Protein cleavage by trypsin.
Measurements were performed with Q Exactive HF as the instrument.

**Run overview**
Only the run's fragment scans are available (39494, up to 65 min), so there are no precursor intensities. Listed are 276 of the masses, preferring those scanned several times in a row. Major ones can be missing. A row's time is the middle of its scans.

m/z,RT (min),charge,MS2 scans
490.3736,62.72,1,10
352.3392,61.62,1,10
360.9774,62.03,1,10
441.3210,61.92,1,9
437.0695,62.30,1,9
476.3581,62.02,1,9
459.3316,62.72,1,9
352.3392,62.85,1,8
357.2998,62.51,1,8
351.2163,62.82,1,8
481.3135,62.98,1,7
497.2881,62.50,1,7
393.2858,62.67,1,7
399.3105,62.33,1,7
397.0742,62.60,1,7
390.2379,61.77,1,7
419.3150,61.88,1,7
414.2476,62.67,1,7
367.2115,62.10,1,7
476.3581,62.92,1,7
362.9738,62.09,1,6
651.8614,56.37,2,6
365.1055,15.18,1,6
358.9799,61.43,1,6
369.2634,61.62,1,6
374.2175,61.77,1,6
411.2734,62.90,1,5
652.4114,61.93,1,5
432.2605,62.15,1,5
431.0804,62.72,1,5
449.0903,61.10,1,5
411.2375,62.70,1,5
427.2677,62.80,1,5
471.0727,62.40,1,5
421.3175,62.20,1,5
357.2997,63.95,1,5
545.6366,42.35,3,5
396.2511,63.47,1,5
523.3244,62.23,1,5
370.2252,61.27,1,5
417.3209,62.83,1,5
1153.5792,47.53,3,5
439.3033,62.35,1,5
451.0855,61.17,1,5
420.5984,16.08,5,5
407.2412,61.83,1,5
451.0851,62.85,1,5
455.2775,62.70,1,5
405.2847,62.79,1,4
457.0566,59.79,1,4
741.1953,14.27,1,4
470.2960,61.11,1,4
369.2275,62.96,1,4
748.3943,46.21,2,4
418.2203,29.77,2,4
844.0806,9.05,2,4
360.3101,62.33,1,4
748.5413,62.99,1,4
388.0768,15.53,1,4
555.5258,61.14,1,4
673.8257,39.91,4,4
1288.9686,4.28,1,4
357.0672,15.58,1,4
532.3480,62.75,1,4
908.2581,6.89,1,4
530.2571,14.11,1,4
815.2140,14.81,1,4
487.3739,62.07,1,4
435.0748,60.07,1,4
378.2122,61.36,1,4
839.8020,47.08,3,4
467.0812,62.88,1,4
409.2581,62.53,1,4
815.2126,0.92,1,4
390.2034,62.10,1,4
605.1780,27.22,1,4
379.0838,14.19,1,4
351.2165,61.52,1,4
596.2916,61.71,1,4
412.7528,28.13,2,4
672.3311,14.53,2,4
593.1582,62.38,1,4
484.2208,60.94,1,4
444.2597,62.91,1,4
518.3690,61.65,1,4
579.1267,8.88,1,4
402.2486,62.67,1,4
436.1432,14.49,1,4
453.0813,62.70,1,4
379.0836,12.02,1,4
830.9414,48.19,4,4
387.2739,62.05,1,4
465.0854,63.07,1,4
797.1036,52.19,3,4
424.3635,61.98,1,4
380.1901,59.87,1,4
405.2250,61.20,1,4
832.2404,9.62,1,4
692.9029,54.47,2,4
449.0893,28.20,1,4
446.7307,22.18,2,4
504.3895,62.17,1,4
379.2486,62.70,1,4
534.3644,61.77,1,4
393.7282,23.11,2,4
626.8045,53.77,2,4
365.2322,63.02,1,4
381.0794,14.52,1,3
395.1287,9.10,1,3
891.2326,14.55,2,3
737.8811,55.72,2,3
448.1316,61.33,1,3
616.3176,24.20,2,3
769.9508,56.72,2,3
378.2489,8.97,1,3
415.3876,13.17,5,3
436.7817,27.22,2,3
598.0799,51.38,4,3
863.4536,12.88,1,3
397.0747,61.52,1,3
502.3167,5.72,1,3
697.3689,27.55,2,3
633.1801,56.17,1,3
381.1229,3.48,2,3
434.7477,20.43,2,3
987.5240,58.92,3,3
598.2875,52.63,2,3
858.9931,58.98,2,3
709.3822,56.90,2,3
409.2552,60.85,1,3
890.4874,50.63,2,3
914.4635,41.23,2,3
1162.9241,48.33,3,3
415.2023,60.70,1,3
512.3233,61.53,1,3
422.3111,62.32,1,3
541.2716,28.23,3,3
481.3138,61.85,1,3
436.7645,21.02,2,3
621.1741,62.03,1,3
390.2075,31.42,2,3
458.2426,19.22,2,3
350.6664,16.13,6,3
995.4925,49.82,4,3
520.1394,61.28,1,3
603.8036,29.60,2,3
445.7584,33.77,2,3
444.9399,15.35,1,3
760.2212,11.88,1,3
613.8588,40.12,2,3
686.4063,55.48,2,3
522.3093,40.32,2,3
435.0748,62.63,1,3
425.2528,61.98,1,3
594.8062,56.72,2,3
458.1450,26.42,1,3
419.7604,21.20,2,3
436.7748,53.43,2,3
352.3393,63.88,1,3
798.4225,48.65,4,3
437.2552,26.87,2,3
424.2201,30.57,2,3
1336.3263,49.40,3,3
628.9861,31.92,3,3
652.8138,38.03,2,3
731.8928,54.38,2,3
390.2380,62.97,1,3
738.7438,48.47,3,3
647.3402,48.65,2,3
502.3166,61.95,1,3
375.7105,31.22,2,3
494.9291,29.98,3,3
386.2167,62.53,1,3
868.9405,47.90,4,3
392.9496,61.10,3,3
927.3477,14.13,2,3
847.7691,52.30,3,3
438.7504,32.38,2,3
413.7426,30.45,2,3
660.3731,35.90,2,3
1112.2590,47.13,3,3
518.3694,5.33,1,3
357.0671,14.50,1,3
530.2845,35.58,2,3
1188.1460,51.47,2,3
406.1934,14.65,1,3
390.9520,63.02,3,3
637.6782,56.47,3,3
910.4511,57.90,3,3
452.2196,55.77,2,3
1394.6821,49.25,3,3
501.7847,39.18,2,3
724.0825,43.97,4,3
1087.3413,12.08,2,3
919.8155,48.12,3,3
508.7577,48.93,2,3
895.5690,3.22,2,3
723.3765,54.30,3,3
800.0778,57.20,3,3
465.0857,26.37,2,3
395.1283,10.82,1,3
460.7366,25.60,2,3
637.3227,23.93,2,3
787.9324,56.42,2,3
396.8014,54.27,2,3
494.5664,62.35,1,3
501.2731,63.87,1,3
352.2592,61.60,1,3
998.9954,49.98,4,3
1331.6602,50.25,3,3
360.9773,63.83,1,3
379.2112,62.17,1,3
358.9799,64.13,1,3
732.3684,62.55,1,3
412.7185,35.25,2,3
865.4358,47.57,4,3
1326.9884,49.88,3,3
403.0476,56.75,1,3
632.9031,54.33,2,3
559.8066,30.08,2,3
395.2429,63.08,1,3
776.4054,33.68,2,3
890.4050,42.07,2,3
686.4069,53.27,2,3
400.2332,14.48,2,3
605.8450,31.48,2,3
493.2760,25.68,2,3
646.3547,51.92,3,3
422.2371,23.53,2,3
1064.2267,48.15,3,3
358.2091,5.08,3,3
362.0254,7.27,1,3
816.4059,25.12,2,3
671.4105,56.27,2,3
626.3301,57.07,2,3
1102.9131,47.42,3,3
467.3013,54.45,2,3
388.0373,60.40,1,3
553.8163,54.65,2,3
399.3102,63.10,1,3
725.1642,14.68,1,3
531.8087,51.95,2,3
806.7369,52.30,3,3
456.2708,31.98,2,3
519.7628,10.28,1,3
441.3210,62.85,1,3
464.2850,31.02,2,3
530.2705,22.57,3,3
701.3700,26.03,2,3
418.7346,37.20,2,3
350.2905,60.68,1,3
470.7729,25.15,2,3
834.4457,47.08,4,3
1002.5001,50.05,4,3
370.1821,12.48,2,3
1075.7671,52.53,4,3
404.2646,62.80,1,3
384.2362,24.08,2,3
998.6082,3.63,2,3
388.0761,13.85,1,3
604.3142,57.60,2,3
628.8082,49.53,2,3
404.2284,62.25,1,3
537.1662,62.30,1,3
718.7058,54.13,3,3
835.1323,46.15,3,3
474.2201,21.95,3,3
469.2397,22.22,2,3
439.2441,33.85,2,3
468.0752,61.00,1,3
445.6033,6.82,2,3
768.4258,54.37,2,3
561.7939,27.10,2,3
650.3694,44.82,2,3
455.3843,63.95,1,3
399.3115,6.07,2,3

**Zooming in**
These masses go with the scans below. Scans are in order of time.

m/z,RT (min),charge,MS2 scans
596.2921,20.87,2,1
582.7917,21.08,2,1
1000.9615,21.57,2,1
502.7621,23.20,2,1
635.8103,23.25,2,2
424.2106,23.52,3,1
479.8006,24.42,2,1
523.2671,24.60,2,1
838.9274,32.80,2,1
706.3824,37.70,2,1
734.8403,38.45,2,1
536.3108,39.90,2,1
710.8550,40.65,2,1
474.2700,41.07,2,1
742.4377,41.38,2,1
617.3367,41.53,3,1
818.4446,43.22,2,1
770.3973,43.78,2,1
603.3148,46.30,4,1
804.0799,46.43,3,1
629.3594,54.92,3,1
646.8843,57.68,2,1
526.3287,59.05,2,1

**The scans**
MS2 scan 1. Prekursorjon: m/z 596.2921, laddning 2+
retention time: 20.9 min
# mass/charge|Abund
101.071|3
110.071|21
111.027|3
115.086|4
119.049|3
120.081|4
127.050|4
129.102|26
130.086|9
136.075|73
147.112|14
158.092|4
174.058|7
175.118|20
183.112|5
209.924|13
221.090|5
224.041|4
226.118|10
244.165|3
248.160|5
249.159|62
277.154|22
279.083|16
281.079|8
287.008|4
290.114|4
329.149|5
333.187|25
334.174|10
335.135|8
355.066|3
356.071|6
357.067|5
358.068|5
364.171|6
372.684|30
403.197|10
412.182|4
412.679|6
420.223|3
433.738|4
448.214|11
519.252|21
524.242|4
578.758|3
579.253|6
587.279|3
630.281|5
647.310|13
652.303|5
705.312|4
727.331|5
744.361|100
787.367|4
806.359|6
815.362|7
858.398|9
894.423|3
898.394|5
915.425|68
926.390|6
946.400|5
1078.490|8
What each peak is: 101.07 imm Q, 136.08 imm Y, 158.09 y1-NH3, 175.12 y1, 221.09 internal YG, 226.12 internal PQ, 249.16 a2, 277.15 b2, 333.19 y3, 334.17 b3, 335.14 internal YGN, 364.17 y7-NH3^2, 372.68 y7^2, 412.18 internal PQAD, 420.22 a4, 448.21 b4, 519.25 y5, 587.28 precursor-H2O^2, 630.28 y6-NH3, 647.31 y6, 727.33 b7-NH3, 744.36 b7, 858.40 y8, 898.39 y9-NH3, 915.43 y9, 1078.49 y10
Peptide call: LYGNPQADSAR (confidence 99%)

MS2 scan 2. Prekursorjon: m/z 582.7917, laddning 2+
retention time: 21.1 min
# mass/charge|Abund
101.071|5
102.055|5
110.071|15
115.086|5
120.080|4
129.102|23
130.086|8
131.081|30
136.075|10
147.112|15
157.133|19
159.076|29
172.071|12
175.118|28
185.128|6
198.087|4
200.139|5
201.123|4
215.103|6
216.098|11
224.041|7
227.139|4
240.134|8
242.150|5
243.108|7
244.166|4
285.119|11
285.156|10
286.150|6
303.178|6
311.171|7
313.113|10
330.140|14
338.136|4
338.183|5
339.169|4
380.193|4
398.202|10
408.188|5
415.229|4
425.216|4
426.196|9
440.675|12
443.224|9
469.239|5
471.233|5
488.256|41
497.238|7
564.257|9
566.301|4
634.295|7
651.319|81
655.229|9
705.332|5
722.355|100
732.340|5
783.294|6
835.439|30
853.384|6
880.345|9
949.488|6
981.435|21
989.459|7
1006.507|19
What each peak is: 101.07 imm Q, 131.08 a2, 136.08 imm Y, 157.13 internal LA-CO, 159.08 b2, 172.07 internal GN, 175.12 y1, 185.13 internal LA, 198.09 b3-H2O, 216.10 b3, 243.11 internal AGN, 285.16 internal GNL, 286.15 y2-NH3, 303.18 y2, 313.11 b4-NH3, 330.14 b4, 415.23 a5, 425.22 b5-H2O, 426.20 b5-NH3, 443.22 b5, 471.23 y4-NH3, 488.26 y4, 497.24 b6-NH3, 634.30 y5-NH3, 651.32 y5, 705.33 y6-NH3, 722.36 y6, 835.44 y7, 949.49 y8, 1006.51 y9
Peptide call: SAGNLAYGQQR (confidence 99%)

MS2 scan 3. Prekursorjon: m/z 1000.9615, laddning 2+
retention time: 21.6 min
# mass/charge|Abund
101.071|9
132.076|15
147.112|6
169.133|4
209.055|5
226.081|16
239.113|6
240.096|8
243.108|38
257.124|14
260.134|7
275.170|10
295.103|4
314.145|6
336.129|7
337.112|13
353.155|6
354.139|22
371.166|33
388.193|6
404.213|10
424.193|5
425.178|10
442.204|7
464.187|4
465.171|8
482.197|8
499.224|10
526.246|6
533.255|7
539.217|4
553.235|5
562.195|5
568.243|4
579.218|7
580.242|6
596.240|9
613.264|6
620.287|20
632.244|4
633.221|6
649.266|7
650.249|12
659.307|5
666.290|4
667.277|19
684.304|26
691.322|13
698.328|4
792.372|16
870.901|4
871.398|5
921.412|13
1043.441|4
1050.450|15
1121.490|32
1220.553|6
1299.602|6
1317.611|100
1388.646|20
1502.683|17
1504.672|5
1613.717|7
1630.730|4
What each peak is: 101.07 imm Q, 147.11 y1, 226.08 b2-NH3, 243.11 b2, 257.12 internal QQ, 275.17 y3, 314.15 internal QNA, 353.16 b3-H2O, 354.14 b3-NH3, 371.17 b3, 404.21 y4, 442.20 internal QQNA, 482.20 b4-NH3, 499.22 b4, 526.25 internal PVAEE, 533.26 y5, 596.24 b5-NH3, 613.26 b5, 620.29 y6, 659.31 y13^2, 666.29 b6-H2O, 667.28 b6-NH3, 684.30 b6, 691.32 y7, 792.37 y8, 870.90 y17-H2O^2, 871.40 y17-NH3^2, 921.41 y9, 1050.45 y10, 1121.49 y11, 1220.55 y12, 1299.60 y13-H2O, 1317.61 y13, 1388.65 y14, 1502.68 y15, 1613.72 y16-NH3
Peptide call: NQQQNAPVAEETASEEGAK (confidence 99%)

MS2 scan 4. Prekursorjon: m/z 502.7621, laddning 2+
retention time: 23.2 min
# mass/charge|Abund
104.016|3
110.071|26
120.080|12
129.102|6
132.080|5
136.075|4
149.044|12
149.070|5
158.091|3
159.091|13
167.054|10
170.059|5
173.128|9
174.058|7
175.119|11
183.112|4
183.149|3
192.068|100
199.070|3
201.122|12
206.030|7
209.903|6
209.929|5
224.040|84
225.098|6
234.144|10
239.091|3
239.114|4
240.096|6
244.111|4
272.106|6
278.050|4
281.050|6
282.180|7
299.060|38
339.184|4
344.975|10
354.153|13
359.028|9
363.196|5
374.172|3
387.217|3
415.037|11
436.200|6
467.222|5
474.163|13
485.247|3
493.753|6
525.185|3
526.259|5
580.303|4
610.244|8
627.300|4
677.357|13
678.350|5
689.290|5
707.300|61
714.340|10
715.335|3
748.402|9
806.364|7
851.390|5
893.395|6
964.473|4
What each peak is: 136.08 imm Y, 158.09 y1-NH3, 175.12 y1, 239.11 b2-H2O, 240.10 b2-NH3, 339.18 y5^2, 467.22 y3, 493.75 precursor-H2O^2, 580.30 y4, 677.36 y5, 748.40 y6
Peptide call: QQAPLYER (confidence 90%)

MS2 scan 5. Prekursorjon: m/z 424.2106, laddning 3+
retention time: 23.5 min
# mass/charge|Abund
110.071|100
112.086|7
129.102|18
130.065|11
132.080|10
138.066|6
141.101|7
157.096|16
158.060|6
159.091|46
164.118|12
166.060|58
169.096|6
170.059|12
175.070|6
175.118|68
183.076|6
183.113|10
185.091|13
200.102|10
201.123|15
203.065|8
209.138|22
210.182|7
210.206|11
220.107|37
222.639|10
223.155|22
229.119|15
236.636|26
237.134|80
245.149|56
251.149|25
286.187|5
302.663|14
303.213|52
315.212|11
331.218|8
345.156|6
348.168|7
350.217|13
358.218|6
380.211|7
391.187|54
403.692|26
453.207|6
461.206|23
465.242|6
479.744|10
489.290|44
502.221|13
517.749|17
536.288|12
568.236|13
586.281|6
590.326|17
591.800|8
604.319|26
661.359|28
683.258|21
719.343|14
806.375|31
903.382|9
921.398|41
What each peak is: 110.07 imm H, 112.09 imm R-NH3, 159.09 imm W, 175.07 internal DS-CO, 175.12 y1, 201.12 internal LD-CO, 203.07 internal DS, 209.14 a2, 223.16 internal HL-CO, 229.12 internal LD, 236.64 y3-NH3^2, 237.13 b2, 245.15 y3^2, 251.15 internal HL, 286.19 y2-NH3, 302.66 y4^2, 303.21 y2, 350.22 b3, 391.19 y9^3, 403.69 y6^2, 453.21 internal HLDS, 461.21 y7^2, 465.24 b4, 489.29 y3, 517.75 y8^2, 586.28 y9^2, 604.32 y4, 719.34 y5, 806.38 y6, 903.38 y7-H2O, 921.40 y7
Peptide call: VHLDSDDWKR (confidence 99%)

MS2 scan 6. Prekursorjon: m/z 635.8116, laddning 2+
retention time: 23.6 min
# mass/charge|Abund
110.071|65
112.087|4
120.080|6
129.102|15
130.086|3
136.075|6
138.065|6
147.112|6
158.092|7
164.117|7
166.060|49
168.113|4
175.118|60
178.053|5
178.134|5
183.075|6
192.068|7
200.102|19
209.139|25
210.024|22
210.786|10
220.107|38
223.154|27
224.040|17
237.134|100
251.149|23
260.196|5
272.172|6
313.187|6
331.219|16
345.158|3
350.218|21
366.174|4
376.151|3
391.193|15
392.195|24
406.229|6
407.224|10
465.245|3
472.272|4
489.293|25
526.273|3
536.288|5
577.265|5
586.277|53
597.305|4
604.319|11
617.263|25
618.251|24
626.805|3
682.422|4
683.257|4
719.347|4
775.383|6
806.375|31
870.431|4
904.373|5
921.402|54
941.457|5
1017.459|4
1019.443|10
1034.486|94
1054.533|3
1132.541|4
Same neutral mass as scan 5, in a different charge state and at about the same time. Recurring here: that scan's b4, y1, y3, y4, y5, y6, y7 and y9^2.
What each peak is: 110.07 imm H, 112.09 imm R-NH3, 158.09 y1-NH3, 175.12 y1, 209.14 a2, 223.15 internal HL-CO, 237.13 b2, 251.15 internal HL, 350.22 b3, 366.17 internal HLD, 465.25 b4, 489.29 y3, 577.27 y9-H2O^2, 586.28 y9^2, 604.32 y4, 626.81 precursor-H2O^2, 719.35 y5, 806.38 y6, 904.37 y7-NH3, 921.40 y7, 1017.46 y8-NH3, 1034.49 y8
Peptide call: VHLDSDDWKR (confidence 99%)

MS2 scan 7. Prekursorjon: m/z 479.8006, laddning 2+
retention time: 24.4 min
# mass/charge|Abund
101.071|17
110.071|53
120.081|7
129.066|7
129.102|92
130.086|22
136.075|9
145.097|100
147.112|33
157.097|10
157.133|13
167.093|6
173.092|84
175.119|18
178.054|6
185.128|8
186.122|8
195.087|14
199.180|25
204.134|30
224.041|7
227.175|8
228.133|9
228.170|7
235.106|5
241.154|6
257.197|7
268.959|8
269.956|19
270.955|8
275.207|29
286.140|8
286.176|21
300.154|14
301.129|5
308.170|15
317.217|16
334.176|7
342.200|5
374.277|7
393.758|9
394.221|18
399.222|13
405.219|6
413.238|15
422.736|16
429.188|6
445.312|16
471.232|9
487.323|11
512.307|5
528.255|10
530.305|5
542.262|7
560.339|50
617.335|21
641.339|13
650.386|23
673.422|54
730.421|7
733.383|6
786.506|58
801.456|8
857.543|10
What each peak is: 129.10 y1-H2O, 130.09 y1-NH3, 145.10 a2, 147.11 y1, 157.13 internal AL-CO, 173.09 b2, 185.13 internal AL, 199.18 internal LL-CO, 227.18 internal LL, 228.17 internal VK, 257.20 y2-H2O, 275.21 y2, 286.14 internal DAV, 286.18 b3, 300.15 internal LDA, 342.20 internal LLD, 374.28 y3, 393.76 y7^2, 399.22 internal LDAV, 413.24 internal ALLD, 445.31 y4, 560.34 y5, 673.42 y6, 786.51 y7, 857.54 y8
Peptide call: TALLDAVKK (confidence 50%); else TALIDAVKK (confidence 50%)
Probable co-eluting peptide: GVALSAGVQR (2+), giving 157.10 b2, 175.12 y1, 228.13 b3, 530.31 y5, 617.34 y6, 730.42 y7, 801.46 y8

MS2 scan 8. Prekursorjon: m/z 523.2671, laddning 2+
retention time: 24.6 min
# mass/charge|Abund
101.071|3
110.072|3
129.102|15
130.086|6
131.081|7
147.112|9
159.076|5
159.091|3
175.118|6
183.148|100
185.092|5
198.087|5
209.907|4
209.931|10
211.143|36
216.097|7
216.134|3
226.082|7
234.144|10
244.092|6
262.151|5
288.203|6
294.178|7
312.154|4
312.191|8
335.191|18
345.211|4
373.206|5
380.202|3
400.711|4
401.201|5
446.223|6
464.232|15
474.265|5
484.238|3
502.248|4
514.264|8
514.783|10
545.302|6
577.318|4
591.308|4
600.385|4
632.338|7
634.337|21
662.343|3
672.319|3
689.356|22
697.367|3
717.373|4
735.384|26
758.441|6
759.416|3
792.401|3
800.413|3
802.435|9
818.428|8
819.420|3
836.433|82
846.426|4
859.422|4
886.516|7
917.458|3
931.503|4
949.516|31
What each peak is: 101.07 a1, 175.12 y1, 216.10 a2, 226.08 b2-H2O, 244.09 b2, 288.20 y2, 474.27 y4, 514.26 precursor-H2O^2, 545.30 y5, 632.34 y6, 689.36 y7, 802.44 y8, 917.46 y9
Peptide call: QDIGSAGELR (confidence 99%)

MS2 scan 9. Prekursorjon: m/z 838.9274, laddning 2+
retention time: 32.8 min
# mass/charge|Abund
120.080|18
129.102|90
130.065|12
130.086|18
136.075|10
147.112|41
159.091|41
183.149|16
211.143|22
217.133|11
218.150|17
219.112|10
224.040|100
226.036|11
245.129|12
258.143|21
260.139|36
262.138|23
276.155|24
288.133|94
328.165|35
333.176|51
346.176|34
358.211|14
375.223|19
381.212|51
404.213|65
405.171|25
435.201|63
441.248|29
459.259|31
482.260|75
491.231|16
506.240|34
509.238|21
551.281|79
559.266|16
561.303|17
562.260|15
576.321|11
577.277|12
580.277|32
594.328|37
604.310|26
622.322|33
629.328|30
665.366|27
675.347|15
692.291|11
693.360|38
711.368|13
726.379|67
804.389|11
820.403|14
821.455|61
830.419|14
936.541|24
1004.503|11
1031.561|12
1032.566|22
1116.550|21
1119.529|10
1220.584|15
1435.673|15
What each peak is: 129.10 y1-H2O, 130.09 y1-NH3, 147.11 y1, 159.09 imm W, 258.14 y2-H2O, 276.16 y2, 375.22 y3, 561.30 y4, 804.39 y6, 830.42 precursor-NH3^2, 1004.50 y8, 1116.55 b10, 1119.53 y9, 1220.58 y10, 1435.67 y12
Peptide call: KLNTTDTVNEWVEK (confidence 90%)

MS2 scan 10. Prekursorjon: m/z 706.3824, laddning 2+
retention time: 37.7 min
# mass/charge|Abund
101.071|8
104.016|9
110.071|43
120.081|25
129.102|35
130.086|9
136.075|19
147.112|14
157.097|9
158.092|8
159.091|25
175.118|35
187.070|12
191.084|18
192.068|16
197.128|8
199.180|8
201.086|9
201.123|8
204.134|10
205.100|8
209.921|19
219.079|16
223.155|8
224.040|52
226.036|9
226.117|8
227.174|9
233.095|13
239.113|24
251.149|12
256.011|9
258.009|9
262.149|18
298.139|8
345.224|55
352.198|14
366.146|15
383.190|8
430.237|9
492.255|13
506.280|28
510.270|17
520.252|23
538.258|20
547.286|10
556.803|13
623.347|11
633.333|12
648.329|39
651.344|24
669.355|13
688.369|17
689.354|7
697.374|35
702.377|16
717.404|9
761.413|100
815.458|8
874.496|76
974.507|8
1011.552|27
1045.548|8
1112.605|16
What each peak is: 110.07 imm H, 158.09 y1-NH3, 175.12 y1, 187.07 b2, 199.18 internal II-CO, 223.16 internal HI-CO, 227.17 internal II, 239.11 internal TH, 251.15 internal HI, 345.22 y3, 352.20 internal ITH, 383.19 b4-H2O, 506.28 y9^2, 520.25 b5-H2O, 538.26 b5, 547.29 y5, 556.80 y10^2, 623.35 a6, 633.33 b6-H2O, 648.33 y6, 651.34 b6, 697.37 precursor-H2O^2, 761.41 y7, 874.50 y8, 1011.55 y9, 1112.61 y10
Peptide call: EGITHIITSDLGR (confidence 99%)

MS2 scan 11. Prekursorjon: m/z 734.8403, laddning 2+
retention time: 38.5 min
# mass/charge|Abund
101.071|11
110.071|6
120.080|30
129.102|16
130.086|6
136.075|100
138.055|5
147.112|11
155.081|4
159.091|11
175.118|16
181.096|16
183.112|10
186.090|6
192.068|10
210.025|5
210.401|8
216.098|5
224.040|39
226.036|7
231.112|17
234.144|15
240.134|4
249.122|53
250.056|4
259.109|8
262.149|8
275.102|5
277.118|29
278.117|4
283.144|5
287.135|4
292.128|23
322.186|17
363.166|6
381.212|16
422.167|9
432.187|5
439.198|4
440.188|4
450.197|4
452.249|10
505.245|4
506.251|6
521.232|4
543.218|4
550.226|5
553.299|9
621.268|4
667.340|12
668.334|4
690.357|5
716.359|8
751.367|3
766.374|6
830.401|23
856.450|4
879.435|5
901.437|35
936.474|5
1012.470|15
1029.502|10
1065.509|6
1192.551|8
What each peak is: 101.07 imm Q, 120.08 imm F, 129.10 y1-H2O, 130.09 y1-NH3, 136.08 imm Y, 147.11 y1, 216.10 internal NT, 234.14 y2, 249.12 a2, 259.11 b2-H2O, 277.12 b2, 287.14 internal NTA, 292.13 internal YQ, 363.17 internal YQA, 381.21 y3, 422.17 b3-H2O, 439.20 internal FYQ, 450.20 internal AYNT, 452.25 y4, 506.25 y9-H2O^2, 550.23 b4-H2O, 553.30 y5, 621.27 b5-H2O, 667.34 y6, 830.40 y7, 901.44 y8, 1012.47 y9-NH3, 1029.50 y9, 1192.55 y10
Peptide call: EFYQAYNTAFSK (confidence 99%)

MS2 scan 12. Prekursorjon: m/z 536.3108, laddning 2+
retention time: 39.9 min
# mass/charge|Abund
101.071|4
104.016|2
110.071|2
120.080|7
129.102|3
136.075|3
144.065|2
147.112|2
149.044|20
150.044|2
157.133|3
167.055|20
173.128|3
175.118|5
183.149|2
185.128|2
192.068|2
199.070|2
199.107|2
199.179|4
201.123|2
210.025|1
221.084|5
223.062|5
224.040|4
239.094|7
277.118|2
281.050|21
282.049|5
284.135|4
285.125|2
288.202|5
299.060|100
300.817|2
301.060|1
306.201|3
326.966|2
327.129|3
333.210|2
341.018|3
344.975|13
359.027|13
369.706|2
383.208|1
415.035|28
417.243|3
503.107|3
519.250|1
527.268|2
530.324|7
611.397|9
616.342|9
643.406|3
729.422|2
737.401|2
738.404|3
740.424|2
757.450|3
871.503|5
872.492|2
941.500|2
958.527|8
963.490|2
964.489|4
What each peak is: 173.13 a2, 175.12 y1, 201.12 b2, 288.20 y2, 417.24 y3, 530.32 y4, 643.41 y5, 740.42 y6-NH3, 757.45 y6, 871.50 y7, 941.50 y8-NH3, 958.53 y8
Peptide call: ISNNLLELR (confidence 90%)

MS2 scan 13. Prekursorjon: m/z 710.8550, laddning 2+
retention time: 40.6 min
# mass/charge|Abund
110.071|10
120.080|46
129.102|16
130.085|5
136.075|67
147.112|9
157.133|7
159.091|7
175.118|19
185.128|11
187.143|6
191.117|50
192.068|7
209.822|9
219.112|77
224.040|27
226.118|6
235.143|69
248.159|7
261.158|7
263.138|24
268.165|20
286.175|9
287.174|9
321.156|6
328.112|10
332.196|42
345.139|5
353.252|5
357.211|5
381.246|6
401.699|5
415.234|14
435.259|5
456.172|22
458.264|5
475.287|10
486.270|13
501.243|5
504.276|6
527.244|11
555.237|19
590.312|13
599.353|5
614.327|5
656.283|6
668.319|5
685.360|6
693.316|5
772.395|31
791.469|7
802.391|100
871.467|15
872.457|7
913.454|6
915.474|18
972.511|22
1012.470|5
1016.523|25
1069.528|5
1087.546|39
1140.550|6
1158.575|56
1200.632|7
What each peak is: 136.08 imm Y, 175.12 y1, 235.14 a2, 263.14 b2, 321.16 y2-NH3, 501.24 y3, 614.33 y4, 685.36 y5, 772.40 y6, 871.47 y7, 972.51 y8, 1069.53 y9-H2O, 1087.55 y9, 1158.58 y10
Peptide call: YVADTVSALYYR (confidence 90%)

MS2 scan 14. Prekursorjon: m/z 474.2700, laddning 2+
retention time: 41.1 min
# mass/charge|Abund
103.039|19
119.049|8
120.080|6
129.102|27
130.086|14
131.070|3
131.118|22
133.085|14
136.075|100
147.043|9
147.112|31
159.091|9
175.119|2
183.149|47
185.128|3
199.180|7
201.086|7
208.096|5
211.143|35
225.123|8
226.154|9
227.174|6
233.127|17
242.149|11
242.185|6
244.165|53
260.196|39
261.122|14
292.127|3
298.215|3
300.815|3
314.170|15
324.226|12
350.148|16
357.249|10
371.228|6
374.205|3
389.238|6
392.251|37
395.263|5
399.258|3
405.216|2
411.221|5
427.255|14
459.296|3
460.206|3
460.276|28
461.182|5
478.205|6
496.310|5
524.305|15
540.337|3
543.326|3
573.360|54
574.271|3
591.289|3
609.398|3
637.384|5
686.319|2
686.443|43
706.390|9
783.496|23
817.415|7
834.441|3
What each peak is: 129.10 y1-H2O, 130.09 y1-NH3, 136.08 imm Y, 147.11 y1, 159.09 imm W, 225.12 b2-NH3, 226.15 y2-H2O, 242.15 b2, 244.17 y2, 357.25 y3, 405.22 b3, 478.21 internal QYW, 543.33 y4, 574.27 b4-NH3, 591.29 b4, 706.39 y5, 817.42 y6-NH3, 834.44 y6
Peptide call: LQYWLPK (confidence 99%)
Probable co-eluting peptide: YPLIAELK (2+), giving 260.20 y2, 261.12 b2, 374.21 b3, 389.24 y3, 460.28 y4, 573.36 y5, 686.44 y6, 783.50 y7

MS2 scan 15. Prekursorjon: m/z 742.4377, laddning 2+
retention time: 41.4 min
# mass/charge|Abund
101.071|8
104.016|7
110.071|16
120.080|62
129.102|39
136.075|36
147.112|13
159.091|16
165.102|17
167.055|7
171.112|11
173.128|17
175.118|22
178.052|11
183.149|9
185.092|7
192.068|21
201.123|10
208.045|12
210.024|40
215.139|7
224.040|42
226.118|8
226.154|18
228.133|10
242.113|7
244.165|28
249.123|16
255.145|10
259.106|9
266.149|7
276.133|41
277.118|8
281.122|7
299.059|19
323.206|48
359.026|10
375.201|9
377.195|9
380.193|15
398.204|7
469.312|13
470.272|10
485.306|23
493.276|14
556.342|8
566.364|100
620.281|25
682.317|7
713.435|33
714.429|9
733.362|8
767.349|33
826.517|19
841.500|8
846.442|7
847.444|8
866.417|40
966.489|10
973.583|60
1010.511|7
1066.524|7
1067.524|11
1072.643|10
What each peak is: 120.08 imm F, 129.10 y1-H2O, 147.11 y1, 171.11 b2, 226.15 y2-H2O, 228.13 b3, 242.11 internal GPS, 244.17 y2, 323.21 internal PPK, 469.31 y4, 470.27 internal FPPK, 493.28 b6-H2O, 566.36 y5, 713.44 y6, 826.52 y7, 973.58 y8, 1072.64 y9
Peptide call: LGGPSVFIFPPKPK (confidence 99%)

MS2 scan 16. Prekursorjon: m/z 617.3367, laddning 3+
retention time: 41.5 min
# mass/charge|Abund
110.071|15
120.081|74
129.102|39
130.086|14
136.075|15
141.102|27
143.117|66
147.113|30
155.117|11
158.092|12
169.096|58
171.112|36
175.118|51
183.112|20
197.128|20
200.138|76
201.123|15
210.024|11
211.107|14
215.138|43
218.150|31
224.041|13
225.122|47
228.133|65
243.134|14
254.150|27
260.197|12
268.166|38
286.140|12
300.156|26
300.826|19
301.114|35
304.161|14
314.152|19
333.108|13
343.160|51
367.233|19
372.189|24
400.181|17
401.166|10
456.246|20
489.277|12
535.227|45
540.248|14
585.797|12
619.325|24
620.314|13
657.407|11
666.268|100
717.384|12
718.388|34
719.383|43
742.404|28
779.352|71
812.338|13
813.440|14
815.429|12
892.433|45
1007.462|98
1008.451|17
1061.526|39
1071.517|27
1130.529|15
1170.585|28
What each peak is: 110.07 imm H, 129.10 y1-H2O, 130.09 y1-NH3, 147.11 y1, 215.14 a2, 225.12 b2-H2O, 243.13 b2, 260.20 y2, 300.16 b3, 585.80 y11^2, 719.38 y14^2, 1071.52 y10, 1170.59 y11
Peptide call: ELGIPAVVGC[+71.0371]GHATDVLK (confidence 90%)

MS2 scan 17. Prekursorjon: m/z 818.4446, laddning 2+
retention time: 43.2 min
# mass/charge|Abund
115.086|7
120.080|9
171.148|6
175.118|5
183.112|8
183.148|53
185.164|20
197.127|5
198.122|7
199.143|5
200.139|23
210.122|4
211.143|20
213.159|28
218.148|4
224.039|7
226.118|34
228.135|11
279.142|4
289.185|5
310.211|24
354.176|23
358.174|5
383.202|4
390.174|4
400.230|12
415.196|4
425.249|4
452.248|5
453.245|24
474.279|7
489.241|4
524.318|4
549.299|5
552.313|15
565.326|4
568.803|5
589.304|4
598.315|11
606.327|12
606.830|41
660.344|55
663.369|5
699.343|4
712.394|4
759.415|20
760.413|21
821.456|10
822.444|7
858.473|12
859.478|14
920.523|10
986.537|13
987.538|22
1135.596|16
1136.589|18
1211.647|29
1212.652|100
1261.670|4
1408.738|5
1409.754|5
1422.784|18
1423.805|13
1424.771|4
What each peak is: 120.08 imm F, 200.14 a2, 210.12 b2-H2O, 218.15 y2, 228.14 b2, 289.19 y3, 358.17 b3-NH3, 415.20 b4-NH3, 452.25 y4, 489.24 b5, 565.33 y5, 699.34 b7-NH3, 821.46 y8, 920.52 y9, 1261.67 y13, 1408.74 y14, 1409.75 y14+i
Peptide call: QVFGGQVVGQALYAAK (confidence 65%); else QVFGGQVVGQAIYAAK (confidence 25%)

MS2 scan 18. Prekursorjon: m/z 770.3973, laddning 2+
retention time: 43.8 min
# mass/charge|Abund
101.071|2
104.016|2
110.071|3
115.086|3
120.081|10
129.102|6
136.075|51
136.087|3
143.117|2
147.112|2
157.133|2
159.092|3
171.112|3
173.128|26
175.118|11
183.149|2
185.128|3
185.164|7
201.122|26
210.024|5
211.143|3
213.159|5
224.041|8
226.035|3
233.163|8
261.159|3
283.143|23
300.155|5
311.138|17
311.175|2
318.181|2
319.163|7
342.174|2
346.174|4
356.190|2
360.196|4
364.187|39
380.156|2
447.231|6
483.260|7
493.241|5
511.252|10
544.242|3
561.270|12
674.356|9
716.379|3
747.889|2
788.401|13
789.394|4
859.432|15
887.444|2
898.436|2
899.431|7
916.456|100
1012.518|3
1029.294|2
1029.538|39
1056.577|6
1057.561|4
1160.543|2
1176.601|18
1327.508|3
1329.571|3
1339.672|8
What each peak is: 101.07 imm Q, 120.08 imm F, 136.08 imm Y, 143.12 internal IG-CO, 171.11 internal IG, 173.13 a2, 175.12 y1, 201.12 b2, 233.16 internal FI-CO, 261.16 internal FI, 283.14 internal YF-CO, 311.14 internal YF, 318.18 internal FIG, 342.17 internal NLN, 346.17 b3-H2O, 356.19 internal IGAN, 360.20 y3, 364.19 b3, 447.23 y4, 483.26 a4, 493.24 b4-H2O, 511.25 b4, 544.24 y5-NH3, 561.27 y5, 674.36 y6, 788.40 y7, 859.43 y8, 898.44 y9-H2O, 899.43 y9-NH3, 916.46 y9, 1012.52 y10-NH3, 1029.54 y10, 1176.60 y11, 1339.67 y12
Peptide call: SIYFIGANLNSGQR (confidence 99%)

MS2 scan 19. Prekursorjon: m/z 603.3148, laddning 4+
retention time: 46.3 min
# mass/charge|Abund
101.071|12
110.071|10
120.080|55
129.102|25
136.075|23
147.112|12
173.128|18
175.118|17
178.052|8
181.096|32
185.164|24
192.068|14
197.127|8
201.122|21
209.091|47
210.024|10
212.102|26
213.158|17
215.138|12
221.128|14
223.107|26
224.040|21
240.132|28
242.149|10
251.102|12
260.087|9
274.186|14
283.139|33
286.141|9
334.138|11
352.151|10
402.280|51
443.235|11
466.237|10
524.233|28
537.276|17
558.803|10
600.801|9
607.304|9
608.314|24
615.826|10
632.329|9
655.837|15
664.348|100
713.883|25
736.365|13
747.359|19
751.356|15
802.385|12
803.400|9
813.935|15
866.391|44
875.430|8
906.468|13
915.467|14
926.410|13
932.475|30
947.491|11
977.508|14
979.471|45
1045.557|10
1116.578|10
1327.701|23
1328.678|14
What each peak is: 120.08 imm F, 129.10 y1-H2O, 136.08 imm Y, 147.11 y1, 242.15 internal ALG, 283.14 internal PNA, 286.14 b3, 334.14 internal SYT-H2O, 352.15 internal SYT, 402.28 y3, 443.24 y12^3, 558.80 y10^2, 607.30 y11-NH3^2, 615.83 y11^2, 632.33 y5, 655.84 y12-NH3^2, 664.35 y12^2, 713.88 y13^2, 747.36 y6, 813.94 y15^2, 932.48 y8, 1045.56 y9, 1327.70 y12
Peptide call: DGISYTFSIVPNALGKDDDVRK (confidence 90%)

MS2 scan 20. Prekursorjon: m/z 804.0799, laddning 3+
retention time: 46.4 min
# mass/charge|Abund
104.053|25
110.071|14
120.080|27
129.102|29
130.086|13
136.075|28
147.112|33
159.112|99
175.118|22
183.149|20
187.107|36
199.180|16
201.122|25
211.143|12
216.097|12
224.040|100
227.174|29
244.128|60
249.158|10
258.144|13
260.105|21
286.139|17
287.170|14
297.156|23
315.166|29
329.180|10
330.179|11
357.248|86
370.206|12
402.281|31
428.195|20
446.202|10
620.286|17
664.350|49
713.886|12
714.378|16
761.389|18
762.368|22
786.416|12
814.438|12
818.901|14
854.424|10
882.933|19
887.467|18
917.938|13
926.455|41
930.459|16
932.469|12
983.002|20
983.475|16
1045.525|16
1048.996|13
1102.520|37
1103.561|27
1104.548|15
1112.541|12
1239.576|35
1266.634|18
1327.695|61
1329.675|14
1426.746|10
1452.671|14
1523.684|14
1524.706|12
The same neutral mass as scan 19, in a different charge state and at about the same time. The peaks in common include that scan's b3, y1, y3, y8, y12, y12^2 and y13^2.
What each peak is: 120.08 imm F, 129.10 y1-H2O, 130.09 y1-NH3, 136.08 imm Y, 147.11 y1, 258.14 a3, 286.14 b3, 402.28 y3, 664.35 y12^2, 713.89 y13^2, 887.47 y16^2, 932.47 y8, 1327.70 y12, 1426.75 y13
Peptide call: DGISYTFSIVPNALGKDDDVRK (confidence 90%)

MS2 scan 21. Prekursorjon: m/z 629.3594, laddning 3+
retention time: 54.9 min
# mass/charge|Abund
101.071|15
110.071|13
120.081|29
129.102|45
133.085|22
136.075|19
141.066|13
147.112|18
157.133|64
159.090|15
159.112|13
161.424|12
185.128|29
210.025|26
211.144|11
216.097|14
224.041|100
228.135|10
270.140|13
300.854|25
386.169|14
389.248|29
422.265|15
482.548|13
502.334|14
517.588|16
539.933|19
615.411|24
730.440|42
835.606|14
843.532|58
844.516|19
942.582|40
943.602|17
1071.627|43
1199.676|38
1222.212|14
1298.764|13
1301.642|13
What each peak is: 101.07 imm Q, 129.10 y1-H2O, 147.11 y1, 157.13 a2, 185.13 b2, 216.10 internal NT, 389.25 y4, 422.27 y8^2, 502.33 y5, 615.41 y6, 730.44 y7, 843.53 y8, 942.58 y9, 1071.63 y10, 1199.68 y11, 1298.76 y12
Peptide call: LANTTSVQEVLDLLGGKK (confidence 99%)

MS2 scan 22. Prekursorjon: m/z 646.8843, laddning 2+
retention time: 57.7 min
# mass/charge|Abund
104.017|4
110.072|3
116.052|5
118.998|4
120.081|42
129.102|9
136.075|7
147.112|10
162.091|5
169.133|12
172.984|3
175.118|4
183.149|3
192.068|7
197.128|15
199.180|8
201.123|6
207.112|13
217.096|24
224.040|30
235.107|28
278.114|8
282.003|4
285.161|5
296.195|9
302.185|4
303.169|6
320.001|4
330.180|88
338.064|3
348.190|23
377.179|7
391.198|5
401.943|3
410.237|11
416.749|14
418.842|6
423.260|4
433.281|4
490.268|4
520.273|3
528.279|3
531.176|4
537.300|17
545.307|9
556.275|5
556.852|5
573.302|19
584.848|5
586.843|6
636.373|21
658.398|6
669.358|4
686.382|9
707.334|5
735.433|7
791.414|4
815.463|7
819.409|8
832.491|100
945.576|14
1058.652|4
What each peak is: 120.08 imm F, 129.10 y1-H2O, 136.08 imm Y, 147.11 y1, 169.13 internal PV-CO, 197.13 internal PV, 201.12 internal SL, 207.11 a2, 217.10 b2-H2O, 235.11 b2, 278.11 internal NY, 296.20 internal PVV, 330.18 b3-H2O, 348.19 b3, 377.18 internal VNY, 391.20 internal NYL, 410.24 internal PVVN, 416.75 y7^2, 423.26 y3, 520.27 y4-NH3, 537.30 y4, 573.30 internal PVVNY, 636.37 y5, 686.38 internal PVVNYL, 735.43 y6, 815.46 y7-NH3, 832.49 y7, 945.58 y8, 1058.65 y9
Peptide call: FSLLPVVNYLK (confidence 99%)

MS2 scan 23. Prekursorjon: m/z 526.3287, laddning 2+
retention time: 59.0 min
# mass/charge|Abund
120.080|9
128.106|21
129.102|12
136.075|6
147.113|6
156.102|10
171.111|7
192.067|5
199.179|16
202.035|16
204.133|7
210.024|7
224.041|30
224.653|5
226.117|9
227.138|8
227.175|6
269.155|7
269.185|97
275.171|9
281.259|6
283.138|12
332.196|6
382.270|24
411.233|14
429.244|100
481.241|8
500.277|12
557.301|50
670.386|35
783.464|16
What each peak is: no assignments
Peptide call: unassigned

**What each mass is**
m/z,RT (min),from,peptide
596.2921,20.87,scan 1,LYGNPQADSAR
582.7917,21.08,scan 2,SAGNLAYGQQR
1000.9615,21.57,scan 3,NQQQNAPVAEETASEEGAK
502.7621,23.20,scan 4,QQAPLYER
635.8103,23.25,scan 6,VHLDSDDWKR
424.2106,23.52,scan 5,VHLDSDDWKR
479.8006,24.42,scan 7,TALLDAVKK (I or L uncertain)
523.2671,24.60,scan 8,QDIGSAGELR
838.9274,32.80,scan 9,KLNTTDTVNEWVEK
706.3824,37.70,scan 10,EGITHIITSDLGR
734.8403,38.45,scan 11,EFYQAYNTAFSK
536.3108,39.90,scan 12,ISNNLLELR
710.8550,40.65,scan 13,YVADTVSALYYR
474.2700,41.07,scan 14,LQYWLPK
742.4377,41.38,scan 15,LGGPSVFIFPPKPK
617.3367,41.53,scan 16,ELGIPAVVGC[+71.0371]GHATDVLK
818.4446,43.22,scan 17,QVFGGQVVGQALYAAK (I or L uncertain)
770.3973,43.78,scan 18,SIYFIGANLNSGQR
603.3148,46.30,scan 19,DGISYTFSIVPNALGKDDDVRK
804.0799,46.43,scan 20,DGISYTFSIVPNALGKDDDVRK
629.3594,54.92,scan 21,LANTTSVQEVLDLLGGKK
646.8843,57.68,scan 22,FSLLPVVNYLK
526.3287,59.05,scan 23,unassigned